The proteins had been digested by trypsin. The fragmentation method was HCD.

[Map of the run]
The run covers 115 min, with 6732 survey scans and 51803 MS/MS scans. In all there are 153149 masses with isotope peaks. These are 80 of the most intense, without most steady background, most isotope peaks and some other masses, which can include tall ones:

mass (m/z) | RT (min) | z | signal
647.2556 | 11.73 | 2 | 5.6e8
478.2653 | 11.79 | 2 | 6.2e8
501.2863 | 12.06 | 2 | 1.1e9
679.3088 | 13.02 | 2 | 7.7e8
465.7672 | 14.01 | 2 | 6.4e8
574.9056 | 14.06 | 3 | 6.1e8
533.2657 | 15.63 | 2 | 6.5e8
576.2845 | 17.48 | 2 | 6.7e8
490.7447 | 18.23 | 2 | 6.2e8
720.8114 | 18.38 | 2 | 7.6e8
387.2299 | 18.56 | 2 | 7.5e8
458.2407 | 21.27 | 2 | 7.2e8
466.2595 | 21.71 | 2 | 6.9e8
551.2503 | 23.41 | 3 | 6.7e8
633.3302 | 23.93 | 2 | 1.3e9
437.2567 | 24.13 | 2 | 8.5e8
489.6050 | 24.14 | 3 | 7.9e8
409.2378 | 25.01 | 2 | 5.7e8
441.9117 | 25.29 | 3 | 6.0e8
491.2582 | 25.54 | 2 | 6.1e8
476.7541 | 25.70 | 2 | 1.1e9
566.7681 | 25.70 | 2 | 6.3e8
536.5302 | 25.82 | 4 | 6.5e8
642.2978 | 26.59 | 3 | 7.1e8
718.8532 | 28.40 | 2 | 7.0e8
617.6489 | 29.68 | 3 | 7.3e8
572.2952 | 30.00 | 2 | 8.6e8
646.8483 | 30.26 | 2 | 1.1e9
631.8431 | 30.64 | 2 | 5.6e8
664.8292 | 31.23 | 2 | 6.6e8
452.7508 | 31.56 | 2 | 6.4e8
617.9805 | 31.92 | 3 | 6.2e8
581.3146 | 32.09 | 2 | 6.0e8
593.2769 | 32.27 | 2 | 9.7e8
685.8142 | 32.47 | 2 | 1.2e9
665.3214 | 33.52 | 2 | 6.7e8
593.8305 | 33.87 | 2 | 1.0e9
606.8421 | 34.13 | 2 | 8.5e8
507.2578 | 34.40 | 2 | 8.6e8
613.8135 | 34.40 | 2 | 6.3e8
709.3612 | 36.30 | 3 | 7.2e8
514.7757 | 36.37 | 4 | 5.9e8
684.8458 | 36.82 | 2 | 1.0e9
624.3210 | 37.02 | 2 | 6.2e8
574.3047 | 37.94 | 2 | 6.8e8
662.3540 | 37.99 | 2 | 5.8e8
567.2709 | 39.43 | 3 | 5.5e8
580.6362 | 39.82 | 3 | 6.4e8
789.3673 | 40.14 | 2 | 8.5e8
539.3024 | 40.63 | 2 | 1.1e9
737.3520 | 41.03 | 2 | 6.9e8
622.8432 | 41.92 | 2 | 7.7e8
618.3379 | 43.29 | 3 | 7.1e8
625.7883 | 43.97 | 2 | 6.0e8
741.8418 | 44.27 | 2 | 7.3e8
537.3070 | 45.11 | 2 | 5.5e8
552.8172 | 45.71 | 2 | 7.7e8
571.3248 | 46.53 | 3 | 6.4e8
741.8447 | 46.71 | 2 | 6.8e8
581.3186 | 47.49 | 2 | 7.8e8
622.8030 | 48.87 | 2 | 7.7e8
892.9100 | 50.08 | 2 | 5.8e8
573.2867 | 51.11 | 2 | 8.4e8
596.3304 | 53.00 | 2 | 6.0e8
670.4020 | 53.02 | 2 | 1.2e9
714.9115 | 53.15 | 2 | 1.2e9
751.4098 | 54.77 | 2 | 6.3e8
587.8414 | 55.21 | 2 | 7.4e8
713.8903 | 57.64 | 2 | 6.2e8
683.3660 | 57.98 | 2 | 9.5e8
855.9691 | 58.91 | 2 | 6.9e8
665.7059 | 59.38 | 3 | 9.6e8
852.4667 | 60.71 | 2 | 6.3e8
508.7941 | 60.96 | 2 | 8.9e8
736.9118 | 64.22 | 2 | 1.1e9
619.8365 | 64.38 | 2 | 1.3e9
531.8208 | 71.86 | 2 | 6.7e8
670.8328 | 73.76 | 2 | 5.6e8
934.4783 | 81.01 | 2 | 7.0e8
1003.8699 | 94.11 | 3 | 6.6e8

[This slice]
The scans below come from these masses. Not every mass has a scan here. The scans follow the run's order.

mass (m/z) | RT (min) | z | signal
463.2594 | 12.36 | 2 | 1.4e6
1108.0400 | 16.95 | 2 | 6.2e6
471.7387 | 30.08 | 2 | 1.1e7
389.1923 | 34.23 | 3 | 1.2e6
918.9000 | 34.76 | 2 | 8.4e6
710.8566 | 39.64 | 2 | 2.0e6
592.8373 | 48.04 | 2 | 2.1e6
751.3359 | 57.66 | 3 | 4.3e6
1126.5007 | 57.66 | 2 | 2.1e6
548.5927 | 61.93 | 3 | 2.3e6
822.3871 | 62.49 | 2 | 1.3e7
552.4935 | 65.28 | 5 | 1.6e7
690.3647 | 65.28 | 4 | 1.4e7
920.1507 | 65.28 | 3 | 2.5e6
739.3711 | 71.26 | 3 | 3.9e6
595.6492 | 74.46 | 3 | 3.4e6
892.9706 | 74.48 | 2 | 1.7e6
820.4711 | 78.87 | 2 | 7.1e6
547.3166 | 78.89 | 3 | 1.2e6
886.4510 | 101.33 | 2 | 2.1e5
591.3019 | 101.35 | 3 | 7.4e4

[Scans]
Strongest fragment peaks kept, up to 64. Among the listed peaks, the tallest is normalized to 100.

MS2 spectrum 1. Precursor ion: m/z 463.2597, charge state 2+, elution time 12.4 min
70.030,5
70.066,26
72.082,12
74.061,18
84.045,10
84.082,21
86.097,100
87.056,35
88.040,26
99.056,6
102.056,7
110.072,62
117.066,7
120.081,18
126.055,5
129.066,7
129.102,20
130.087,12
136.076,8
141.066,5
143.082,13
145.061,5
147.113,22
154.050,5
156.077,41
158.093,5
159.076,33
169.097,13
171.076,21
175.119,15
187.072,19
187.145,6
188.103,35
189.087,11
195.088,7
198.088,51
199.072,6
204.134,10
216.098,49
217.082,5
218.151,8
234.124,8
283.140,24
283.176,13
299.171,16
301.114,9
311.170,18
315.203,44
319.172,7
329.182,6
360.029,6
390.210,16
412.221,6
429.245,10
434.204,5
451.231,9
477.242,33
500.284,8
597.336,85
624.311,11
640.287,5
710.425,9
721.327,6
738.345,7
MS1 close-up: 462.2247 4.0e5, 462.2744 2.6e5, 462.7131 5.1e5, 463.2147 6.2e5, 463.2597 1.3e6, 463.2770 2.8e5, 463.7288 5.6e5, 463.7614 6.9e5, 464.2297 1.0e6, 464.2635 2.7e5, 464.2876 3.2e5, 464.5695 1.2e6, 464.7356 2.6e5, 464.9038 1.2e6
Peak annotations: 147.113 = y(1) +K, 218.151 = y(2) +A, 315.203 = y(3) +P, 429.245 = y(4) +N, 500.284 = y(5) +A, 597.336 = y(6) +P, 299.171 = y(6)(2+), 710.425 = y(7) +I, 216.098 = b(2) +NT, 329.182 = b(3) +I, 129.102 = y(1)-18, 130.087 = y(1)-17, 412.221 = y(4)-17, 198.088 = b(2)-18, 199.072 = b(2)-17, 311.170 = b(3)-18, 87.056 = a(1), 188.103 = a(2), 169.097 = int PA, 283.140 = int PAN, 451.231 = int PANPA, 70.066 = immonium P, 74.061 = immonium T, 84.082 = immonium K-17, 86.097 = immonium L/I
Leading candidate: NTIPANPAK
How sure: 99%

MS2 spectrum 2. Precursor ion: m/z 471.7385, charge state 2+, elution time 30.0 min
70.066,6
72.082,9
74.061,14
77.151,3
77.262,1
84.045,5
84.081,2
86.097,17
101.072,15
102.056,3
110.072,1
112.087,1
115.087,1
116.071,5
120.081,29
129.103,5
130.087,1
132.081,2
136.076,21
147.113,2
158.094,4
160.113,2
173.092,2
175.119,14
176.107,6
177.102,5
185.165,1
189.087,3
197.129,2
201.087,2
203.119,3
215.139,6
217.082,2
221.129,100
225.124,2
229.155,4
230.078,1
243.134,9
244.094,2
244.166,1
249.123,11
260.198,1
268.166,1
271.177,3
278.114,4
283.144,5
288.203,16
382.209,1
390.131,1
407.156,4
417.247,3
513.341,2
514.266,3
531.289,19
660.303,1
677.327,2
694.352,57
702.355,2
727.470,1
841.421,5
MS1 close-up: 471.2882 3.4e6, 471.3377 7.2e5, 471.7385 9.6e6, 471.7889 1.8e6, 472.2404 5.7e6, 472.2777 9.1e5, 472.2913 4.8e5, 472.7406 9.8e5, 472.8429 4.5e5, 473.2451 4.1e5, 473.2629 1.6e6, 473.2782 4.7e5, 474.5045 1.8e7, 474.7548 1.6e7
Peak annotations: none made
Leading candidate: no reliable match

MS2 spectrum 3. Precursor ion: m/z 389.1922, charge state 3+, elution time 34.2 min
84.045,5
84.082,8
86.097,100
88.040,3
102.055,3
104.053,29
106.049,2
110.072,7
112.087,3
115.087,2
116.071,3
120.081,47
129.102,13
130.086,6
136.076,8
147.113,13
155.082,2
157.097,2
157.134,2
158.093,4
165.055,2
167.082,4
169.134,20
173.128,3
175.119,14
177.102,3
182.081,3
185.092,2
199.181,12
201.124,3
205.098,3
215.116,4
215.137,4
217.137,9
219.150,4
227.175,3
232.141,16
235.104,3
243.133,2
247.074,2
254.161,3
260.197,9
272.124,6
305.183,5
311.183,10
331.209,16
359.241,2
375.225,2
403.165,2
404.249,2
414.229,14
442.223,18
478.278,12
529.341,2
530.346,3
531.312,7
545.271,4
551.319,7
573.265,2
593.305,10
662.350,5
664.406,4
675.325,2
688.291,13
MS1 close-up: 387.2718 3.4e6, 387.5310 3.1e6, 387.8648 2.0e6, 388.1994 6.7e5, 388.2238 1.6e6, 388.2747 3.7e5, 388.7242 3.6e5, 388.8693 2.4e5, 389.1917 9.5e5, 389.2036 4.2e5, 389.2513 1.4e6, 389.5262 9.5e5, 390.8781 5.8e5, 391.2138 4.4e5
Peak annotations: 175.119 = y(1) +R, 232.141 = y(2) +G, 331.209 = y(3) +V, 478.278 = y(4) +F, 593.305 = y(5) +D, 254.161 = b(2) +RP, 311.183 = b(3) +G, 442.223 = b(4) +M, 573.265 = b(5) +M, 688.291 = b(6) +D, 158.093 = y(1)-17, 215.116 = y(2)-17, 414.229 = a(4), 545.271 = a(5), 88.040 = immonium D, 104.053 = immonium M, 112.087 = immonium R-17, 120.081 = immonium F
Leading candidate: RPGMMDFVGR
How sure: 99%

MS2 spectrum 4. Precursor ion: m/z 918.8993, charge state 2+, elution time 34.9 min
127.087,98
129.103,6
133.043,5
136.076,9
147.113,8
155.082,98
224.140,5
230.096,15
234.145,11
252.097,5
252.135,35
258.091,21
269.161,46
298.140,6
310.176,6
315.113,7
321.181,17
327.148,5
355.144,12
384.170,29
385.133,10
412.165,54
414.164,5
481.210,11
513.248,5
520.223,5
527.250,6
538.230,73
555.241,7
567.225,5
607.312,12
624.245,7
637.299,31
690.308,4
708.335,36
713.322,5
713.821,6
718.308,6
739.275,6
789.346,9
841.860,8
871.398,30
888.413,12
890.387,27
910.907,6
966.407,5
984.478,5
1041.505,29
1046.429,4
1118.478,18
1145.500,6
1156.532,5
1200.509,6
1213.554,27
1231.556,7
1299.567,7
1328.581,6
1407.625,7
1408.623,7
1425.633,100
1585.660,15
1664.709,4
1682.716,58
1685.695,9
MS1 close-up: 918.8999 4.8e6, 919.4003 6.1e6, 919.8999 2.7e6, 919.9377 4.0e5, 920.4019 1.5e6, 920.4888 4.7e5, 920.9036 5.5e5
Peak annotations: 147.113 = y(1) +K, 234.145 = y(2) +S, 321.181 = y(3) +S, 481.210 = y(4) +C[+57.0215], 538.230 = y(5) +G, 637.299 = y(6) +V, 708.335 = y(7) +A, 871.398 = y(8) +Y, 984.478 = y(9) +L, 1041.505 = y(10) +G, 1156.532 = y(11) +D, 1213.554 = y(12) +G, 1328.581 = y(13) +D, 1425.633 = y(14) +P, 713.322 = y(14)(2+), 1585.660 = y(15) +C[+57.0215], 1682.716 = y(16) +P, 841.860 = y(16)(2+), 890.387 = y(17)(2+) +P, 155.082 = b(2) +GP, 252.135 = b(3) +P, 412.165 = b(4) +C[+57.0215], 624.245 = b(6) +PD, 966.407 = b(10), 1200.509 = b(12) +YA, 1299.567 = b(13) +V, 129.103 = y(1)-18, 520.223 = y(5)-18, 1407.625 = y(14)-18, 1664.709 = y(16)-18, 127.087 = a(2), 224.140 = a(3), 384.170 = a(4), 230.096 = int PC[+57.0215]-28, 258.091 = int PC[+57.0215], 355.144 = int PPC[+57.0215], 385.133 = int PDGD, 555.241 = int PDGDGL, 567.225 = int PPC[+57.0215]PD, 133.043 = immonium C(cam), 136.076 = immonium Y, 713.821 = y(14)(2+)+i, 1408.623 = y(14)-18+i
Leading candidate: GPPC[+57.0215]PDGDGLYAVGC[+57.0215]SSK
How sure: 99%

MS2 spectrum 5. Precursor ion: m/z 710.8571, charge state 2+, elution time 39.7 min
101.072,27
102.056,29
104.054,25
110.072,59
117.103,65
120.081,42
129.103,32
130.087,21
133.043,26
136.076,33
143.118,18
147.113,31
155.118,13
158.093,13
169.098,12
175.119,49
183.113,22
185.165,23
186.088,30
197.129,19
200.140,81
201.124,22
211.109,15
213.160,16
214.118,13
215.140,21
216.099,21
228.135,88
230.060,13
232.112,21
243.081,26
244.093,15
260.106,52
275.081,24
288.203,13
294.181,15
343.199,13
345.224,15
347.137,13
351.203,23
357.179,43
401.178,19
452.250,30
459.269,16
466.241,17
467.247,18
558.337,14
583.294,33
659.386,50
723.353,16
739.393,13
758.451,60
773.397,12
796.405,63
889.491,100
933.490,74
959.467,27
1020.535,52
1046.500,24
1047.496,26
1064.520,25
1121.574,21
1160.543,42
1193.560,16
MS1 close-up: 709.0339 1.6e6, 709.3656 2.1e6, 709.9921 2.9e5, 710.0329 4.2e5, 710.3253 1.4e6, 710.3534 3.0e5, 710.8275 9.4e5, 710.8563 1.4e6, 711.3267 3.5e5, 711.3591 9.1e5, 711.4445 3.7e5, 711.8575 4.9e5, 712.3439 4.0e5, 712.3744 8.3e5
Peak annotations: 175.119 = y(1) +R, 288.203 = y(2) +I, 345.224 = y(3) +G, 459.269 = y(4) +N, 558.337 = y(5) +V, 659.386 = y(6) +T, 758.451 = y(7) +V, 889.491 = y(8) +M, 1020.535 = y(9) +M, 1121.574 = y(10) +T, 186.088 = b(2) +AN, 401.178 = b(4) +NT, 158.093 = a(2), 347.137 = int NTM, 104.054 = immonium M
Leading candidate: ANNTMMVTVNGIR
How sure: 99%
Likely also present: VC[+57.0215]NSYGGVMTGFK (2+), giving 147.113 = y(1), 260.106 = b(2), 294.181 = y(2), 351.203 = y(3), 452.250 = y(4), 583.294 = y(5), 796.405 = y(8), 959.467 = y(9), 1046.500 = y(10), 1160.543 = y(11)

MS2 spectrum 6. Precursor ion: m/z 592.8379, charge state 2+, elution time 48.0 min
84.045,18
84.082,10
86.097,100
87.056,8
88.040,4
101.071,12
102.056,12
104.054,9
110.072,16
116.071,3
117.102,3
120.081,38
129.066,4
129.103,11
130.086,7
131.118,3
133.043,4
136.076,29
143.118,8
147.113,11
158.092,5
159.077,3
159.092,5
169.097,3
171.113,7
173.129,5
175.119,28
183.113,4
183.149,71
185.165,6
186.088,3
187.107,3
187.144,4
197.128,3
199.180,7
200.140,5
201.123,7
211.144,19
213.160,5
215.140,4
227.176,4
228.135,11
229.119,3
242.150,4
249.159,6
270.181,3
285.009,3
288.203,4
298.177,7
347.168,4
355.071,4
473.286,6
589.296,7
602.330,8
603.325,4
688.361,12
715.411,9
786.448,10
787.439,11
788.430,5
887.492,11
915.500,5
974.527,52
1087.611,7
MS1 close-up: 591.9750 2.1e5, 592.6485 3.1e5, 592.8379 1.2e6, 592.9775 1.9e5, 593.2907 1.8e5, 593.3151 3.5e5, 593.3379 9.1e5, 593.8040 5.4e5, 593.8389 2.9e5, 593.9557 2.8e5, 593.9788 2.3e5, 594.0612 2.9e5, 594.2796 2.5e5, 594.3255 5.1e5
Peak annotations: 175.119 = y(1) +R, 288.203 = y(2) +L, 473.286 = y(4) +NA, 602.330 = y(5) +E, 715.411 = y(6) +I, 786.448 = y(7) +A, 887.492 = y(8) +T, 974.527 = y(9) +S, 1087.611 = y(10) +I, 211.144 = b(2) +PI, 298.177 = b(3) +S, 158.092 = y(1)-17, 183.149 = a(2), 270.181 = a(3), 173.129 = int IS-28, 183.113 = int IS-18, 186.088 = int NA, 201.123 = int IS, 84.045 = immonium E-18, 86.097 = immonium L/I, 87.056 = immonium N, 102.056 = immonium E
Leading candidate: PISTAIENALR
How sure: 90%
Alternative assignments: GLVQVVIEGDR 5%

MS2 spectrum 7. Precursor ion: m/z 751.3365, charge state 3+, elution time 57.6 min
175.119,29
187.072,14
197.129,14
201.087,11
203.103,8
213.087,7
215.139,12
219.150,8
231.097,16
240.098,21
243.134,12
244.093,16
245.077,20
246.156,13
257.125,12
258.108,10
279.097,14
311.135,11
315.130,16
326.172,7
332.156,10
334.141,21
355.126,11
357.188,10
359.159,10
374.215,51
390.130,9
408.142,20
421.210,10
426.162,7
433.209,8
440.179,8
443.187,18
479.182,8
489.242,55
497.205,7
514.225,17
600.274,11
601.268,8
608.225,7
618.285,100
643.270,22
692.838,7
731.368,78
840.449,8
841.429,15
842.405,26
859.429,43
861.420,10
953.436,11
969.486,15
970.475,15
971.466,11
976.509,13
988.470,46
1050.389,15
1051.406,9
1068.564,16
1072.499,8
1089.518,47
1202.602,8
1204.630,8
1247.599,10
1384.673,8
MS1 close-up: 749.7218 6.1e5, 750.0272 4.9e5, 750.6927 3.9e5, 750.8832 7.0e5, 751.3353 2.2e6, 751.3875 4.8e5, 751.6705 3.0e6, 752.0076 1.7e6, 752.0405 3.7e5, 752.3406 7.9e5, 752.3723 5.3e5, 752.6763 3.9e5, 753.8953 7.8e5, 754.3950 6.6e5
Peak annotations: 175.119 = y(1) +R, 246.156 = y(2) +A, 374.215 = y(3) +Q, 489.242 = y(4) +D, 618.285 = y(5) +E, 731.368 = y(6) +L, 859.429 = y(7) +Q, 988.470 = y(8) +E, 1089.518 = y(9) +T, 1202.602 = y(10) +L, 187.072 = b(2) +AD, 315.130 = b(3) +Q, 443.187 = b(4) +Q, 514.225 = b(5) +A, 643.270 = b(6) +E, 357.188 = y(3)-17, 600.274 = y(5)-18, 842.405 = y(7)-17, 421.210 = y(7)-18(2+), 1072.499 = y(9)-17, 426.162 = b(4)-17, 497.205 = b(5)-17, 197.129 = int LT-18, 201.087 = int AE, 203.103 = int TE-28, 213.087 = int TE-18, 215.139 = int LT, 231.097 = int TE, 240.098 = int EQ-18, 243.134 = int EL, 244.093 = int DQ, 245.077 = int DE, 257.125 = int QQ, 258.108 = int EQ, 279.097 = int YD, 359.159 = int TEQ, 390.130 = int EYD-18, 408.142 = int EYD
Leading candidate: ADQQAEYDELTEQLEDQAR
How sure: 99%

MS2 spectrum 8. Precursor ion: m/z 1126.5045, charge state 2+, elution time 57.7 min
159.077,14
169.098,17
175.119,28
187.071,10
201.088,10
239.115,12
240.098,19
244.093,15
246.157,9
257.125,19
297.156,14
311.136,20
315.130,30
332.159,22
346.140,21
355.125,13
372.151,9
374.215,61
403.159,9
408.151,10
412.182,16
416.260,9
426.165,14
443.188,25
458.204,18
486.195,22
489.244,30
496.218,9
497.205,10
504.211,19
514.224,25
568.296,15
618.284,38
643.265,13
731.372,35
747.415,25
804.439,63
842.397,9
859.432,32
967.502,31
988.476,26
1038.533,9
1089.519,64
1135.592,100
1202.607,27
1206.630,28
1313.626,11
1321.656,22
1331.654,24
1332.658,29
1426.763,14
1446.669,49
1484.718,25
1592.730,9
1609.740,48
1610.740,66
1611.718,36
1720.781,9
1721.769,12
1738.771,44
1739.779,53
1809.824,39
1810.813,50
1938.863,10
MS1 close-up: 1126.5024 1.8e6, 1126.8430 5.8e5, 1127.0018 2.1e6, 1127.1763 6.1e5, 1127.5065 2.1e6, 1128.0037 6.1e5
The same neutral mass as scan 7, in a different charge state and at about the same time. Recurring here: that scan's y(3), y(4), y(5), y(6), y(7), y(8), y(9) and y(10).
Peak annotations: 175.119 = y(1) +R, 246.157 = y(2) +A, 374.215 = y(3) +Q, 489.244 = y(4) +D, 618.284 = y(5) +E, 731.372 = y(6) +L, 859.432 = y(7) +Q, 988.476 = y(8) +E, 1089.519 = y(9) +T, 1202.607 = y(10) +L, 1331.654 = y(11) +E, 1446.669 = y(12) +D, 1609.740 = y(13) +Y, 1738.771 = y(14) +E, 1809.824 = y(15) +A, 187.071 = b(2) +AD, 315.130 = b(3) +Q, 443.188 = b(4) +Q, 514.224 = b(5) +A, 643.265 = b(6) +E, 842.397 = y(7)-17, 1313.626 = y(11)-18, 1592.730 = y(13)-17, 1720.781 = y(14)-18, 1721.769 = y(14)-17, 426.165 = b(4)-17, 496.218 = b(5)-18, 497.205 = b(5)-17, 159.077 = a(2), 201.088 = int AE, 244.093 = int DQ, 257.125 = int QQ, 372.151 = int DQQ, 1332.658 = y(11)+i, 1610.740 = y(13)+i, 1739.779 = y(14)+i, 1810.813 = y(15)+i
Leading candidate: ADQQAEYDELTEQLEDQAR
How sure: 99%

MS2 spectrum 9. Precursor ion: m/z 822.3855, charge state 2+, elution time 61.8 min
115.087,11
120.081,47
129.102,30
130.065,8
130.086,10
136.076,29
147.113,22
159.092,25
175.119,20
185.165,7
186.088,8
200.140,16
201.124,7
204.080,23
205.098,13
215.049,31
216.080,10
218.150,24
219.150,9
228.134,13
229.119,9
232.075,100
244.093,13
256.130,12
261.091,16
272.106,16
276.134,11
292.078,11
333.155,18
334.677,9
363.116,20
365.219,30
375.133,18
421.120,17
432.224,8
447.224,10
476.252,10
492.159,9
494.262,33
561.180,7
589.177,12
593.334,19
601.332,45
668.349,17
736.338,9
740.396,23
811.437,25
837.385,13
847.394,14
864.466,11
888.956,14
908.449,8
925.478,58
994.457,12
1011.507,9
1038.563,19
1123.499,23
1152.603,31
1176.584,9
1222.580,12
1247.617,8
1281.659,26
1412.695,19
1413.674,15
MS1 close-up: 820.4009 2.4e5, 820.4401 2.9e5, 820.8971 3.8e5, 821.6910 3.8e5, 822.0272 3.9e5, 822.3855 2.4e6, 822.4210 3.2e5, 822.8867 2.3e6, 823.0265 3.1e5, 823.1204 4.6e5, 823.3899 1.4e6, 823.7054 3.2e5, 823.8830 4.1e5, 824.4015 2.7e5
Peak annotations: 147.113 = y(1) +K, 218.150 = y(2) +A, 365.219 = y(3) +F, 494.262 = y(4) +E, 593.334 = y(5) +V, 740.396 = y(6) +F, 811.437 = y(7) +A, 925.478 = y(8) +N, 1038.563 = y(9) +I, 1152.603 = y(10) +N, 1281.659 = y(11) +E, 1412.695 = y(12) +M, 232.075 = b(2) +AC[+57.0215], 363.116 = b(3) +M, 492.159 = b(4) +E, 129.102 = y(1)-18, 130.086 = y(1)-17, 200.140 = y(2)-18, 201.124 = y(2)-17, 476.252 = y(4)-18, 908.449 = y(8)-17, 589.177 = b(5)-17, 204.080 = a(2), 186.088 = int NA, 228.134 = int NI, 229.119 = int VE, 244.093 = int EN, 261.091 = int ME, 292.078 = int C[+57.0215]M, 333.155 = int NAF, 375.133 = int MEN, 421.120 = int C[+57.0215]ME, 432.224 = int NAFV, 447.224 = int AFVE, 120.081 = immonium F
Leading candidate: AC[+57.0215]MENINAFVEFAK
How sure: 99%

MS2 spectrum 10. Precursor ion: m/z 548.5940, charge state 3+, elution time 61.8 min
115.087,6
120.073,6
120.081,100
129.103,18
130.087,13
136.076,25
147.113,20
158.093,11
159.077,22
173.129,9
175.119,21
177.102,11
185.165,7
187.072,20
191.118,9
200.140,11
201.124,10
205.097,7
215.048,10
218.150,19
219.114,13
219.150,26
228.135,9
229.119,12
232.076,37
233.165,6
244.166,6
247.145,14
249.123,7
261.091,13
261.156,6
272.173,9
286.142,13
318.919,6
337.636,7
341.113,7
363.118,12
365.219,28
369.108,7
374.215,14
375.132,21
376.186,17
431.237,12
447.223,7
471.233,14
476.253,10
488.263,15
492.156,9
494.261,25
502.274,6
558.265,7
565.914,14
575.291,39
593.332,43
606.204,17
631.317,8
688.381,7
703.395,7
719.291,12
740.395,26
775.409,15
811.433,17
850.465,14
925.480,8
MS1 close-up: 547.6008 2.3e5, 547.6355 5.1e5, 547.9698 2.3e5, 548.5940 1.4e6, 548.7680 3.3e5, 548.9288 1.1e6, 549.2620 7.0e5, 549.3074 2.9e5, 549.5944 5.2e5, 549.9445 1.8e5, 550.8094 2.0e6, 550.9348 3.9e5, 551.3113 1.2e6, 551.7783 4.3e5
The same neutral mass as scan 9, at another charge and at about the same time. Recurring here: that scan's y(1), y(2), y(3), y(4), y(5), y(6), y(7) and y(8).
Peak annotations: 147.113 = y(1) +K, 218.150 = y(2) +A, 365.219 = y(3) +F, 494.261 = y(4) +E, 593.332 = y(5) +V, 740.395 = y(6) +F, 811.433 = y(7) +A, 925.480 = y(8) +N, 232.076 = b(2) +AC[+57.0215], 363.118 = b(3) +M, 492.156 = b(4) +E, 606.204 = b(5) +N, 719.291 = b(6) +I, 129.103 = y(1)-18, 130.087 = y(1)-17, 200.140 = y(2)-18, 201.124 = y(2)-17, 476.253 = y(4)-18, 191.118 = int AF-28, 219.114 = int AF, 219.150 = int FV-28, 228.135 = int NI, 229.119 = int VE, 247.145 = int FV, 261.091 = int ME, 375.132 = int MEN, 376.186 = int FVE, 447.223 = int AFVE, 120.081 = immonium F
Leading candidate: AC[+57.0215]MENINAFVEFAK
How sure: 99%

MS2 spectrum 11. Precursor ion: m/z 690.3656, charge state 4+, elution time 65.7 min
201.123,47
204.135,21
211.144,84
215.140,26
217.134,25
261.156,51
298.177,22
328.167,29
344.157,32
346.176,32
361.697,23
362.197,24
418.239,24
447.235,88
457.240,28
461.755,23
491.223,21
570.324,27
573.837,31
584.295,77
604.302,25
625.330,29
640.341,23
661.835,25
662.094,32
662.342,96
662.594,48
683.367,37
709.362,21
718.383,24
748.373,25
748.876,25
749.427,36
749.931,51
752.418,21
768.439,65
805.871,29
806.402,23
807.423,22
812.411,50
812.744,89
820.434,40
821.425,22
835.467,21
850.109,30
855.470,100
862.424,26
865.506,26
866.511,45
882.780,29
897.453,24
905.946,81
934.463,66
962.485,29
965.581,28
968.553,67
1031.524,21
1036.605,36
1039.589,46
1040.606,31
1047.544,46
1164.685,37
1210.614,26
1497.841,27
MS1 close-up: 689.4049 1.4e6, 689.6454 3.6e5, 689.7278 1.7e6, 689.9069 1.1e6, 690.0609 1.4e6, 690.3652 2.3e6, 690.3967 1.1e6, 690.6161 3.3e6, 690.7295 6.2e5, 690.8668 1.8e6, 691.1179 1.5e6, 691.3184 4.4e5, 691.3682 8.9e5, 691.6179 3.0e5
Peak annotations: 204.135 = y(2) +GK, 261.156 = y(3) +G, 447.235 = y(4) +W, 584.295 = y(5) +H, 683.367 = y(6) +V, 820.434 = y(7) +H, 934.463 = y(8) +N, 1047.544 = y(9) +L, 1210.614 = y(10) +Y, 662.342 = y(11)(2+) +L, 748.373 = y(13)(2+) +GD, 862.424 = y(15)(2+) +ID, 905.946 = y(16)(2+) +S, 604.302 = y(16)(3+), 962.485 = y(17)(2+) +L, 812.411 = y(22)(3+), 850.109 = y(23)(3+) +L, 662.094 = y(24)(4+) +P, 211.144 = b(2) +LP, 835.467 = b(8), 418.239 = b(8)(2+), 718.383 = b(14)(2+), 709.362 = b(14)-18(2+), 201.123 = int LS, 298.177 = int PLS, 748.876 = y(13)(2+)+i, 812.744 = y(22)(3+)+i
Leading candidate: LPLSSISHLSIDGDLYLNHVHWGGK
How sure: 99%

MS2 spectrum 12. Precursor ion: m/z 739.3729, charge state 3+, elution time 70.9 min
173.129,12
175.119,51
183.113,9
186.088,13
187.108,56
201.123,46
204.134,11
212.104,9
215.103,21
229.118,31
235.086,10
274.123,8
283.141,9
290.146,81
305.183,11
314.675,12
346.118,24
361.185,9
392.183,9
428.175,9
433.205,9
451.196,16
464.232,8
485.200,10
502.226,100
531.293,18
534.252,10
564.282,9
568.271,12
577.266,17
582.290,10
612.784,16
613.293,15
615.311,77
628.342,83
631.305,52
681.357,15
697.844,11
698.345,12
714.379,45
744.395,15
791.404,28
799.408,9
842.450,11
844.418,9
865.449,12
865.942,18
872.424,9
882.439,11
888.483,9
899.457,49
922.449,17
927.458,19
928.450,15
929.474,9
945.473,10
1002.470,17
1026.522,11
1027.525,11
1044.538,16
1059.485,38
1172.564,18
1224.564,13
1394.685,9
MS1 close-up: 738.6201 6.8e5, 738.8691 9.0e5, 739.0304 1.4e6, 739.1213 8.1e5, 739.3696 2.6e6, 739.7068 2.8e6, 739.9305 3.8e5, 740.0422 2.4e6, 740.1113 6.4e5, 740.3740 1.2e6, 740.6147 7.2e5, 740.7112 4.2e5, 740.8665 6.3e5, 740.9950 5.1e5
Peak annotations: 175.119 = y(1) +R, 290.146 = y(2) +D, 502.226 = y(4) +PD, 615.311 = y(5) +L, 714.379 = y(6) +V, 899.457 = y(8) +GQ, 1059.485 = y(9) +C[+57.0215], 1172.564 = y(10) +L, 229.118 = b(2) +VE, 568.271 = b(6), 681.357 = b(7) +L, 844.418 = b(8) +Y, 945.473 = b(9) +T, 1044.538 = b(10) +V, 485.200 = y(4)-17, 882.439 = y(8)-17, 927.458 = b(9)-18, 928.450 = b(9)-17, 1026.522 = b(10)-18, 201.123 = a(2), 186.088 = int NA, 212.104 = int PN, 274.123 = int LC[+57.0215], 283.141 = int PNA, 346.118 = int C[+57.0215]GQ, 1027.525 = b(10)-18+i
Leading candidate: VEGPNALYTVLC[+57.0215]GQVLPDDR
How sure: 99%

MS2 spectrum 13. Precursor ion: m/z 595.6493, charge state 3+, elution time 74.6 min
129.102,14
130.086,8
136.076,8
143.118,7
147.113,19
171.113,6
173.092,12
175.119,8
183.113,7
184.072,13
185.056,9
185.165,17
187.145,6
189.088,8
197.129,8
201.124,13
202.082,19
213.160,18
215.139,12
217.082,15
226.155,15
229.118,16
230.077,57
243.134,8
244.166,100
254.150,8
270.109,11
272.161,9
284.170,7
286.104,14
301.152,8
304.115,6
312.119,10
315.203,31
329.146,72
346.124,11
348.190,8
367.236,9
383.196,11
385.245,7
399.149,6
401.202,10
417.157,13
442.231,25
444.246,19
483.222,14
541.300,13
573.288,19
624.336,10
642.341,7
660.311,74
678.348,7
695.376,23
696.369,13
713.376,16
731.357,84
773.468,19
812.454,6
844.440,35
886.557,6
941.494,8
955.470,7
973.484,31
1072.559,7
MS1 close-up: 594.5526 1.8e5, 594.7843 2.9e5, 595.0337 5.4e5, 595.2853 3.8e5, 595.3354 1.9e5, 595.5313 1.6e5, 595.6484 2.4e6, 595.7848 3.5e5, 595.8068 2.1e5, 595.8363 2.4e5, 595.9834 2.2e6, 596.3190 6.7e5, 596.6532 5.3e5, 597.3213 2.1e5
Peak annotations: 147.113 = y(1) +K, 244.166 = y(2) +P, 315.203 = y(3) +A, 444.246 = y(4) +E, 573.288 = y(5) +E, 731.357 = y(7) +AS, 844.440 = y(8) +L, 973.484 = y(9) +E, 1072.559 = y(10) +V, 230.077 = b(2) +ND, 329.146 = b(3) +V, 442.231 = b(4) +L, 541.300 = b(5) +V, 642.341 = b(6) +T, 812.454 = b(8) +AV, 941.494 = b(9) +E, 129.102 = y(1)-18, 130.086 = y(1)-17, 226.155 = y(2)-18, 955.470 = y(9)-18, 312.119 = b(3)-17, 624.336 = b(6)-18, 695.376 = b(7)-18, 202.082 = a(2), 301.152 = a(3), 143.118 = int AV-28, 171.113 = int AV, 173.092 = int TA, 183.113 = int VT-18, 185.165 = int VL-28, 189.088 = int SE-28, 201.124 = int VT, 213.160 = int VL, 215.139 = int EL-28, 217.082 = int SE, 229.118 = int VE, 243.134 = int EL, 254.150 = int VTA-18, 272.161 = int VTA, 346.124 = int SEE, 385.245 = int LVTA, 401.202 = int TAVE
Leading candidate: NDVLVTAVELASEEAPK
How sure: 99%

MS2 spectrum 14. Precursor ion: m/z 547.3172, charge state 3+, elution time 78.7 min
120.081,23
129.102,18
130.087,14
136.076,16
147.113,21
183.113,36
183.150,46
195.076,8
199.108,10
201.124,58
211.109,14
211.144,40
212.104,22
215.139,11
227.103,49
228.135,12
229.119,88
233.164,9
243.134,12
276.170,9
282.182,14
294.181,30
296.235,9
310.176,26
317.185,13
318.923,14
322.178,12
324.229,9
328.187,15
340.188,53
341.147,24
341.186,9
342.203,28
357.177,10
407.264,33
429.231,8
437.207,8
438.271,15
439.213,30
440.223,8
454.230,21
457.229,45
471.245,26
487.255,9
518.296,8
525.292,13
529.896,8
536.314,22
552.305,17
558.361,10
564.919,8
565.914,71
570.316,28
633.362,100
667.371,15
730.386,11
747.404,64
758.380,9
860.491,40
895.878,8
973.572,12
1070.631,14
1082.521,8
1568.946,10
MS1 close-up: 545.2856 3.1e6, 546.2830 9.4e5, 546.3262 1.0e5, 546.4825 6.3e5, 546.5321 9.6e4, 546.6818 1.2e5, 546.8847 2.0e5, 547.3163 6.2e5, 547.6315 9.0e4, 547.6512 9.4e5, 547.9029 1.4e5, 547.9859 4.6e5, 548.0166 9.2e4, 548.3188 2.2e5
Peak annotations: 147.113 = y(1) +K, 294.181 = y(2) +F, 407.264 = y(3) +L, 536.314 = y(4) +E, 633.362 = y(5) +P, 317.185 = y(5)(2+), 747.404 = y(6) +N, 860.491 = y(7) +I, 973.572 = y(8) +L, 1070.631 = y(9) +P, 229.119 = b(2) +EV, 328.187 = b(3) +V, 457.229 = b(4) +E, 570.316 = b(5) +L, 667.371 = b(6) +P, 129.102 = y(1)-18, 130.087 = y(1)-17, 276.170 = y(2)-18, 518.296 = y(4)-18, 730.386 = y(6)-17, 211.109 = b(2)-18, 310.176 = b(3)-18, 439.213 = b(4)-18, 552.305 = b(5)-18, 201.124 = a(2), 183.150 = int LP-28, 199.108 = int PE-28, 211.144 = int LP, 212.104 = int NP, 215.139 = int EL-28, 227.103 = int PE, 228.135 = int IN, 243.134 = int EL, 322.178 = int ELP-18, 324.229 = int LPL, 340.188 = int ELP, 341.147 = int NPE, 342.203 = int VEL, 438.271 = int PLIN, 454.230 = int INPE, 487.255 = int PELF, 120.081 = immonium F
Leading candidate: EVVELPLINPELFK
How sure: 99%

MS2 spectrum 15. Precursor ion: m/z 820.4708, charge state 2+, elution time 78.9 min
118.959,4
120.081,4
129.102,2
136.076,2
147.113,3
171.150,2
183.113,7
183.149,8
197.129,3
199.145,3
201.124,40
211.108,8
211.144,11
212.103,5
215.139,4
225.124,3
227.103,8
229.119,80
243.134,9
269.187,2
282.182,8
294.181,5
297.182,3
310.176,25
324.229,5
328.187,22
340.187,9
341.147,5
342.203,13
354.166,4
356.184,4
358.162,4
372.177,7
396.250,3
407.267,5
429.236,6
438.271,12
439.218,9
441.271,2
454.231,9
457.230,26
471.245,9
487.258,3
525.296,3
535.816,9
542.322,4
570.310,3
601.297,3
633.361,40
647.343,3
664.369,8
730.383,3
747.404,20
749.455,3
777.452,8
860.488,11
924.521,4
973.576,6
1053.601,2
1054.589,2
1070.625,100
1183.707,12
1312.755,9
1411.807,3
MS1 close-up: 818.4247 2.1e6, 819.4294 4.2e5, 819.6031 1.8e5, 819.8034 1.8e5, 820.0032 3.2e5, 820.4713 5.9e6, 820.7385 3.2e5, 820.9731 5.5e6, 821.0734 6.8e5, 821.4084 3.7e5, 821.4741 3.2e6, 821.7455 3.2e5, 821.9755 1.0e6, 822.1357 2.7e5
Same neutral mass as scan 14, at another charge and at about the same time. The peaks in common include scan 14's y(1), y(2), y(3), y(5), y(6), y(7), y(8) and y(9).
Peak annotations: 147.113 = y(1) +K, 294.181 = y(2) +F, 407.267 = y(3) +L, 633.361 = y(5) +PE, 747.404 = y(6) +N, 860.488 = y(7) +I, 973.576 = y(8) +L, 1070.625 = y(9) +P, 535.816 = y(9)(2+), 1183.707 = y(10) +L, 1312.755 = y(11) +E, 229.119 = b(2) +EV, 328.187 = b(3) +V, 457.230 = b(4) +E, 570.310 = b(5) +L, 129.102 = y(1)-18, 730.383 = y(6)-17, 1053.601 = y(9)-17, 211.108 = b(2)-18, 310.176 = b(3)-18, 439.218 = b(4)-18, 201.124 = a(2), 429.236 = a(4), 542.322 = a(5), 171.150 = int VV-28, 183.149 = int LP-28, 199.145 = int VV, 211.144 = int LP, 212.103 = int NP, 215.139 = int EL-28, 225.124 = int EL-18, 227.103 = int PE, 243.134 = int EL, 324.229 = int LPL, 340.187 = int ELP, 341.147 = int NPE, 342.203 = int VEL, 438.271 = int PLIN, 441.271 = int VVEL, 454.231 = int INPE, 487.258 = int PELF, 664.369 = int PLINPE, 120.081 = immonium F
Leading candidate: EVVELPLINPELFK
How sure: 99%

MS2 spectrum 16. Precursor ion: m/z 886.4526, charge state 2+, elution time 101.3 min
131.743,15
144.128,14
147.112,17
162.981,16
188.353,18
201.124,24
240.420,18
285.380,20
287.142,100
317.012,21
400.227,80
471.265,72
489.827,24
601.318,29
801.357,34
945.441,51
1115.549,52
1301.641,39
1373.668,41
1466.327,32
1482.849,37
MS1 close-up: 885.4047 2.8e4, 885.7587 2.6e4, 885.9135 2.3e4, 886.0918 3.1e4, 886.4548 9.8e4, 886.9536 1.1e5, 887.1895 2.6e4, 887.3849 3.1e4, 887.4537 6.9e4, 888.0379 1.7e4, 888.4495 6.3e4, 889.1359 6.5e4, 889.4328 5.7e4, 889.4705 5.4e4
Peak annotations: 147.112 = y(1) +K, 945.441 = y(8), 1115.549 = y(10) +AV, 1301.641 = y(11) +W, 287.142 = b(2) +[+42.0106]-MI, 400.227 = b(3) +I, 471.265 = b(4) +A, 1373.668 = b(12)-18
Leading candidate: [+42.0106]-MIIAWAVSSFQDHPK
How sure: 90%

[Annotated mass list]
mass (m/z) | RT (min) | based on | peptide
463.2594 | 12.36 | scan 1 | NTIPANPAK
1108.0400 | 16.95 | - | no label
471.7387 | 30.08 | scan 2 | no label
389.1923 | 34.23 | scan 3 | RPGMMDFVGR
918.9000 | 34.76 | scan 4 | GPPC[+57.0215]PDGDGLYAVGC[+57.0215]SSK
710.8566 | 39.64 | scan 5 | ANNTMMVTVNGIR
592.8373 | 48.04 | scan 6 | PISTAIENALR
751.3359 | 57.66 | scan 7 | ADQQAEYDELTEQLEDQAR
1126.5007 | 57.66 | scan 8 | ADQQAEYDELTEQLEDQAR
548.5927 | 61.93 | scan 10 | AC[+57.0215]MENINAFVEFAK
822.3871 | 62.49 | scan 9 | AC[+57.0215]MENINAFVEFAK
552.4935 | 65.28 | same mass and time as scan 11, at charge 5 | LPLSSISHLSIDGDLYLNHVHWGGK
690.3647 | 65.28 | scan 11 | LPLSSISHLSIDGDLYLNHVHWGGK
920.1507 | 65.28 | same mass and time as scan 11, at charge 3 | LPLSSISHLSIDGDLYLNHVHWGGK
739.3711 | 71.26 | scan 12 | VEGPNALYTVLC[+57.0215]GQVLPDDR
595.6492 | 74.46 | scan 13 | NDVLVTAVELASEEAPK
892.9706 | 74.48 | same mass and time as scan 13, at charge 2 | NDVLVTAVELASEEAPK
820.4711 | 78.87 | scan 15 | EVVELPLINPELFK
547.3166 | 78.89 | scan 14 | EVVELPLINPELFK
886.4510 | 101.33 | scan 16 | [+42.0106]-MIIAWAVSSFQDHPK
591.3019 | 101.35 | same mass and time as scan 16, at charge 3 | [+42.0106]-MIIAWAVSSFQDHPK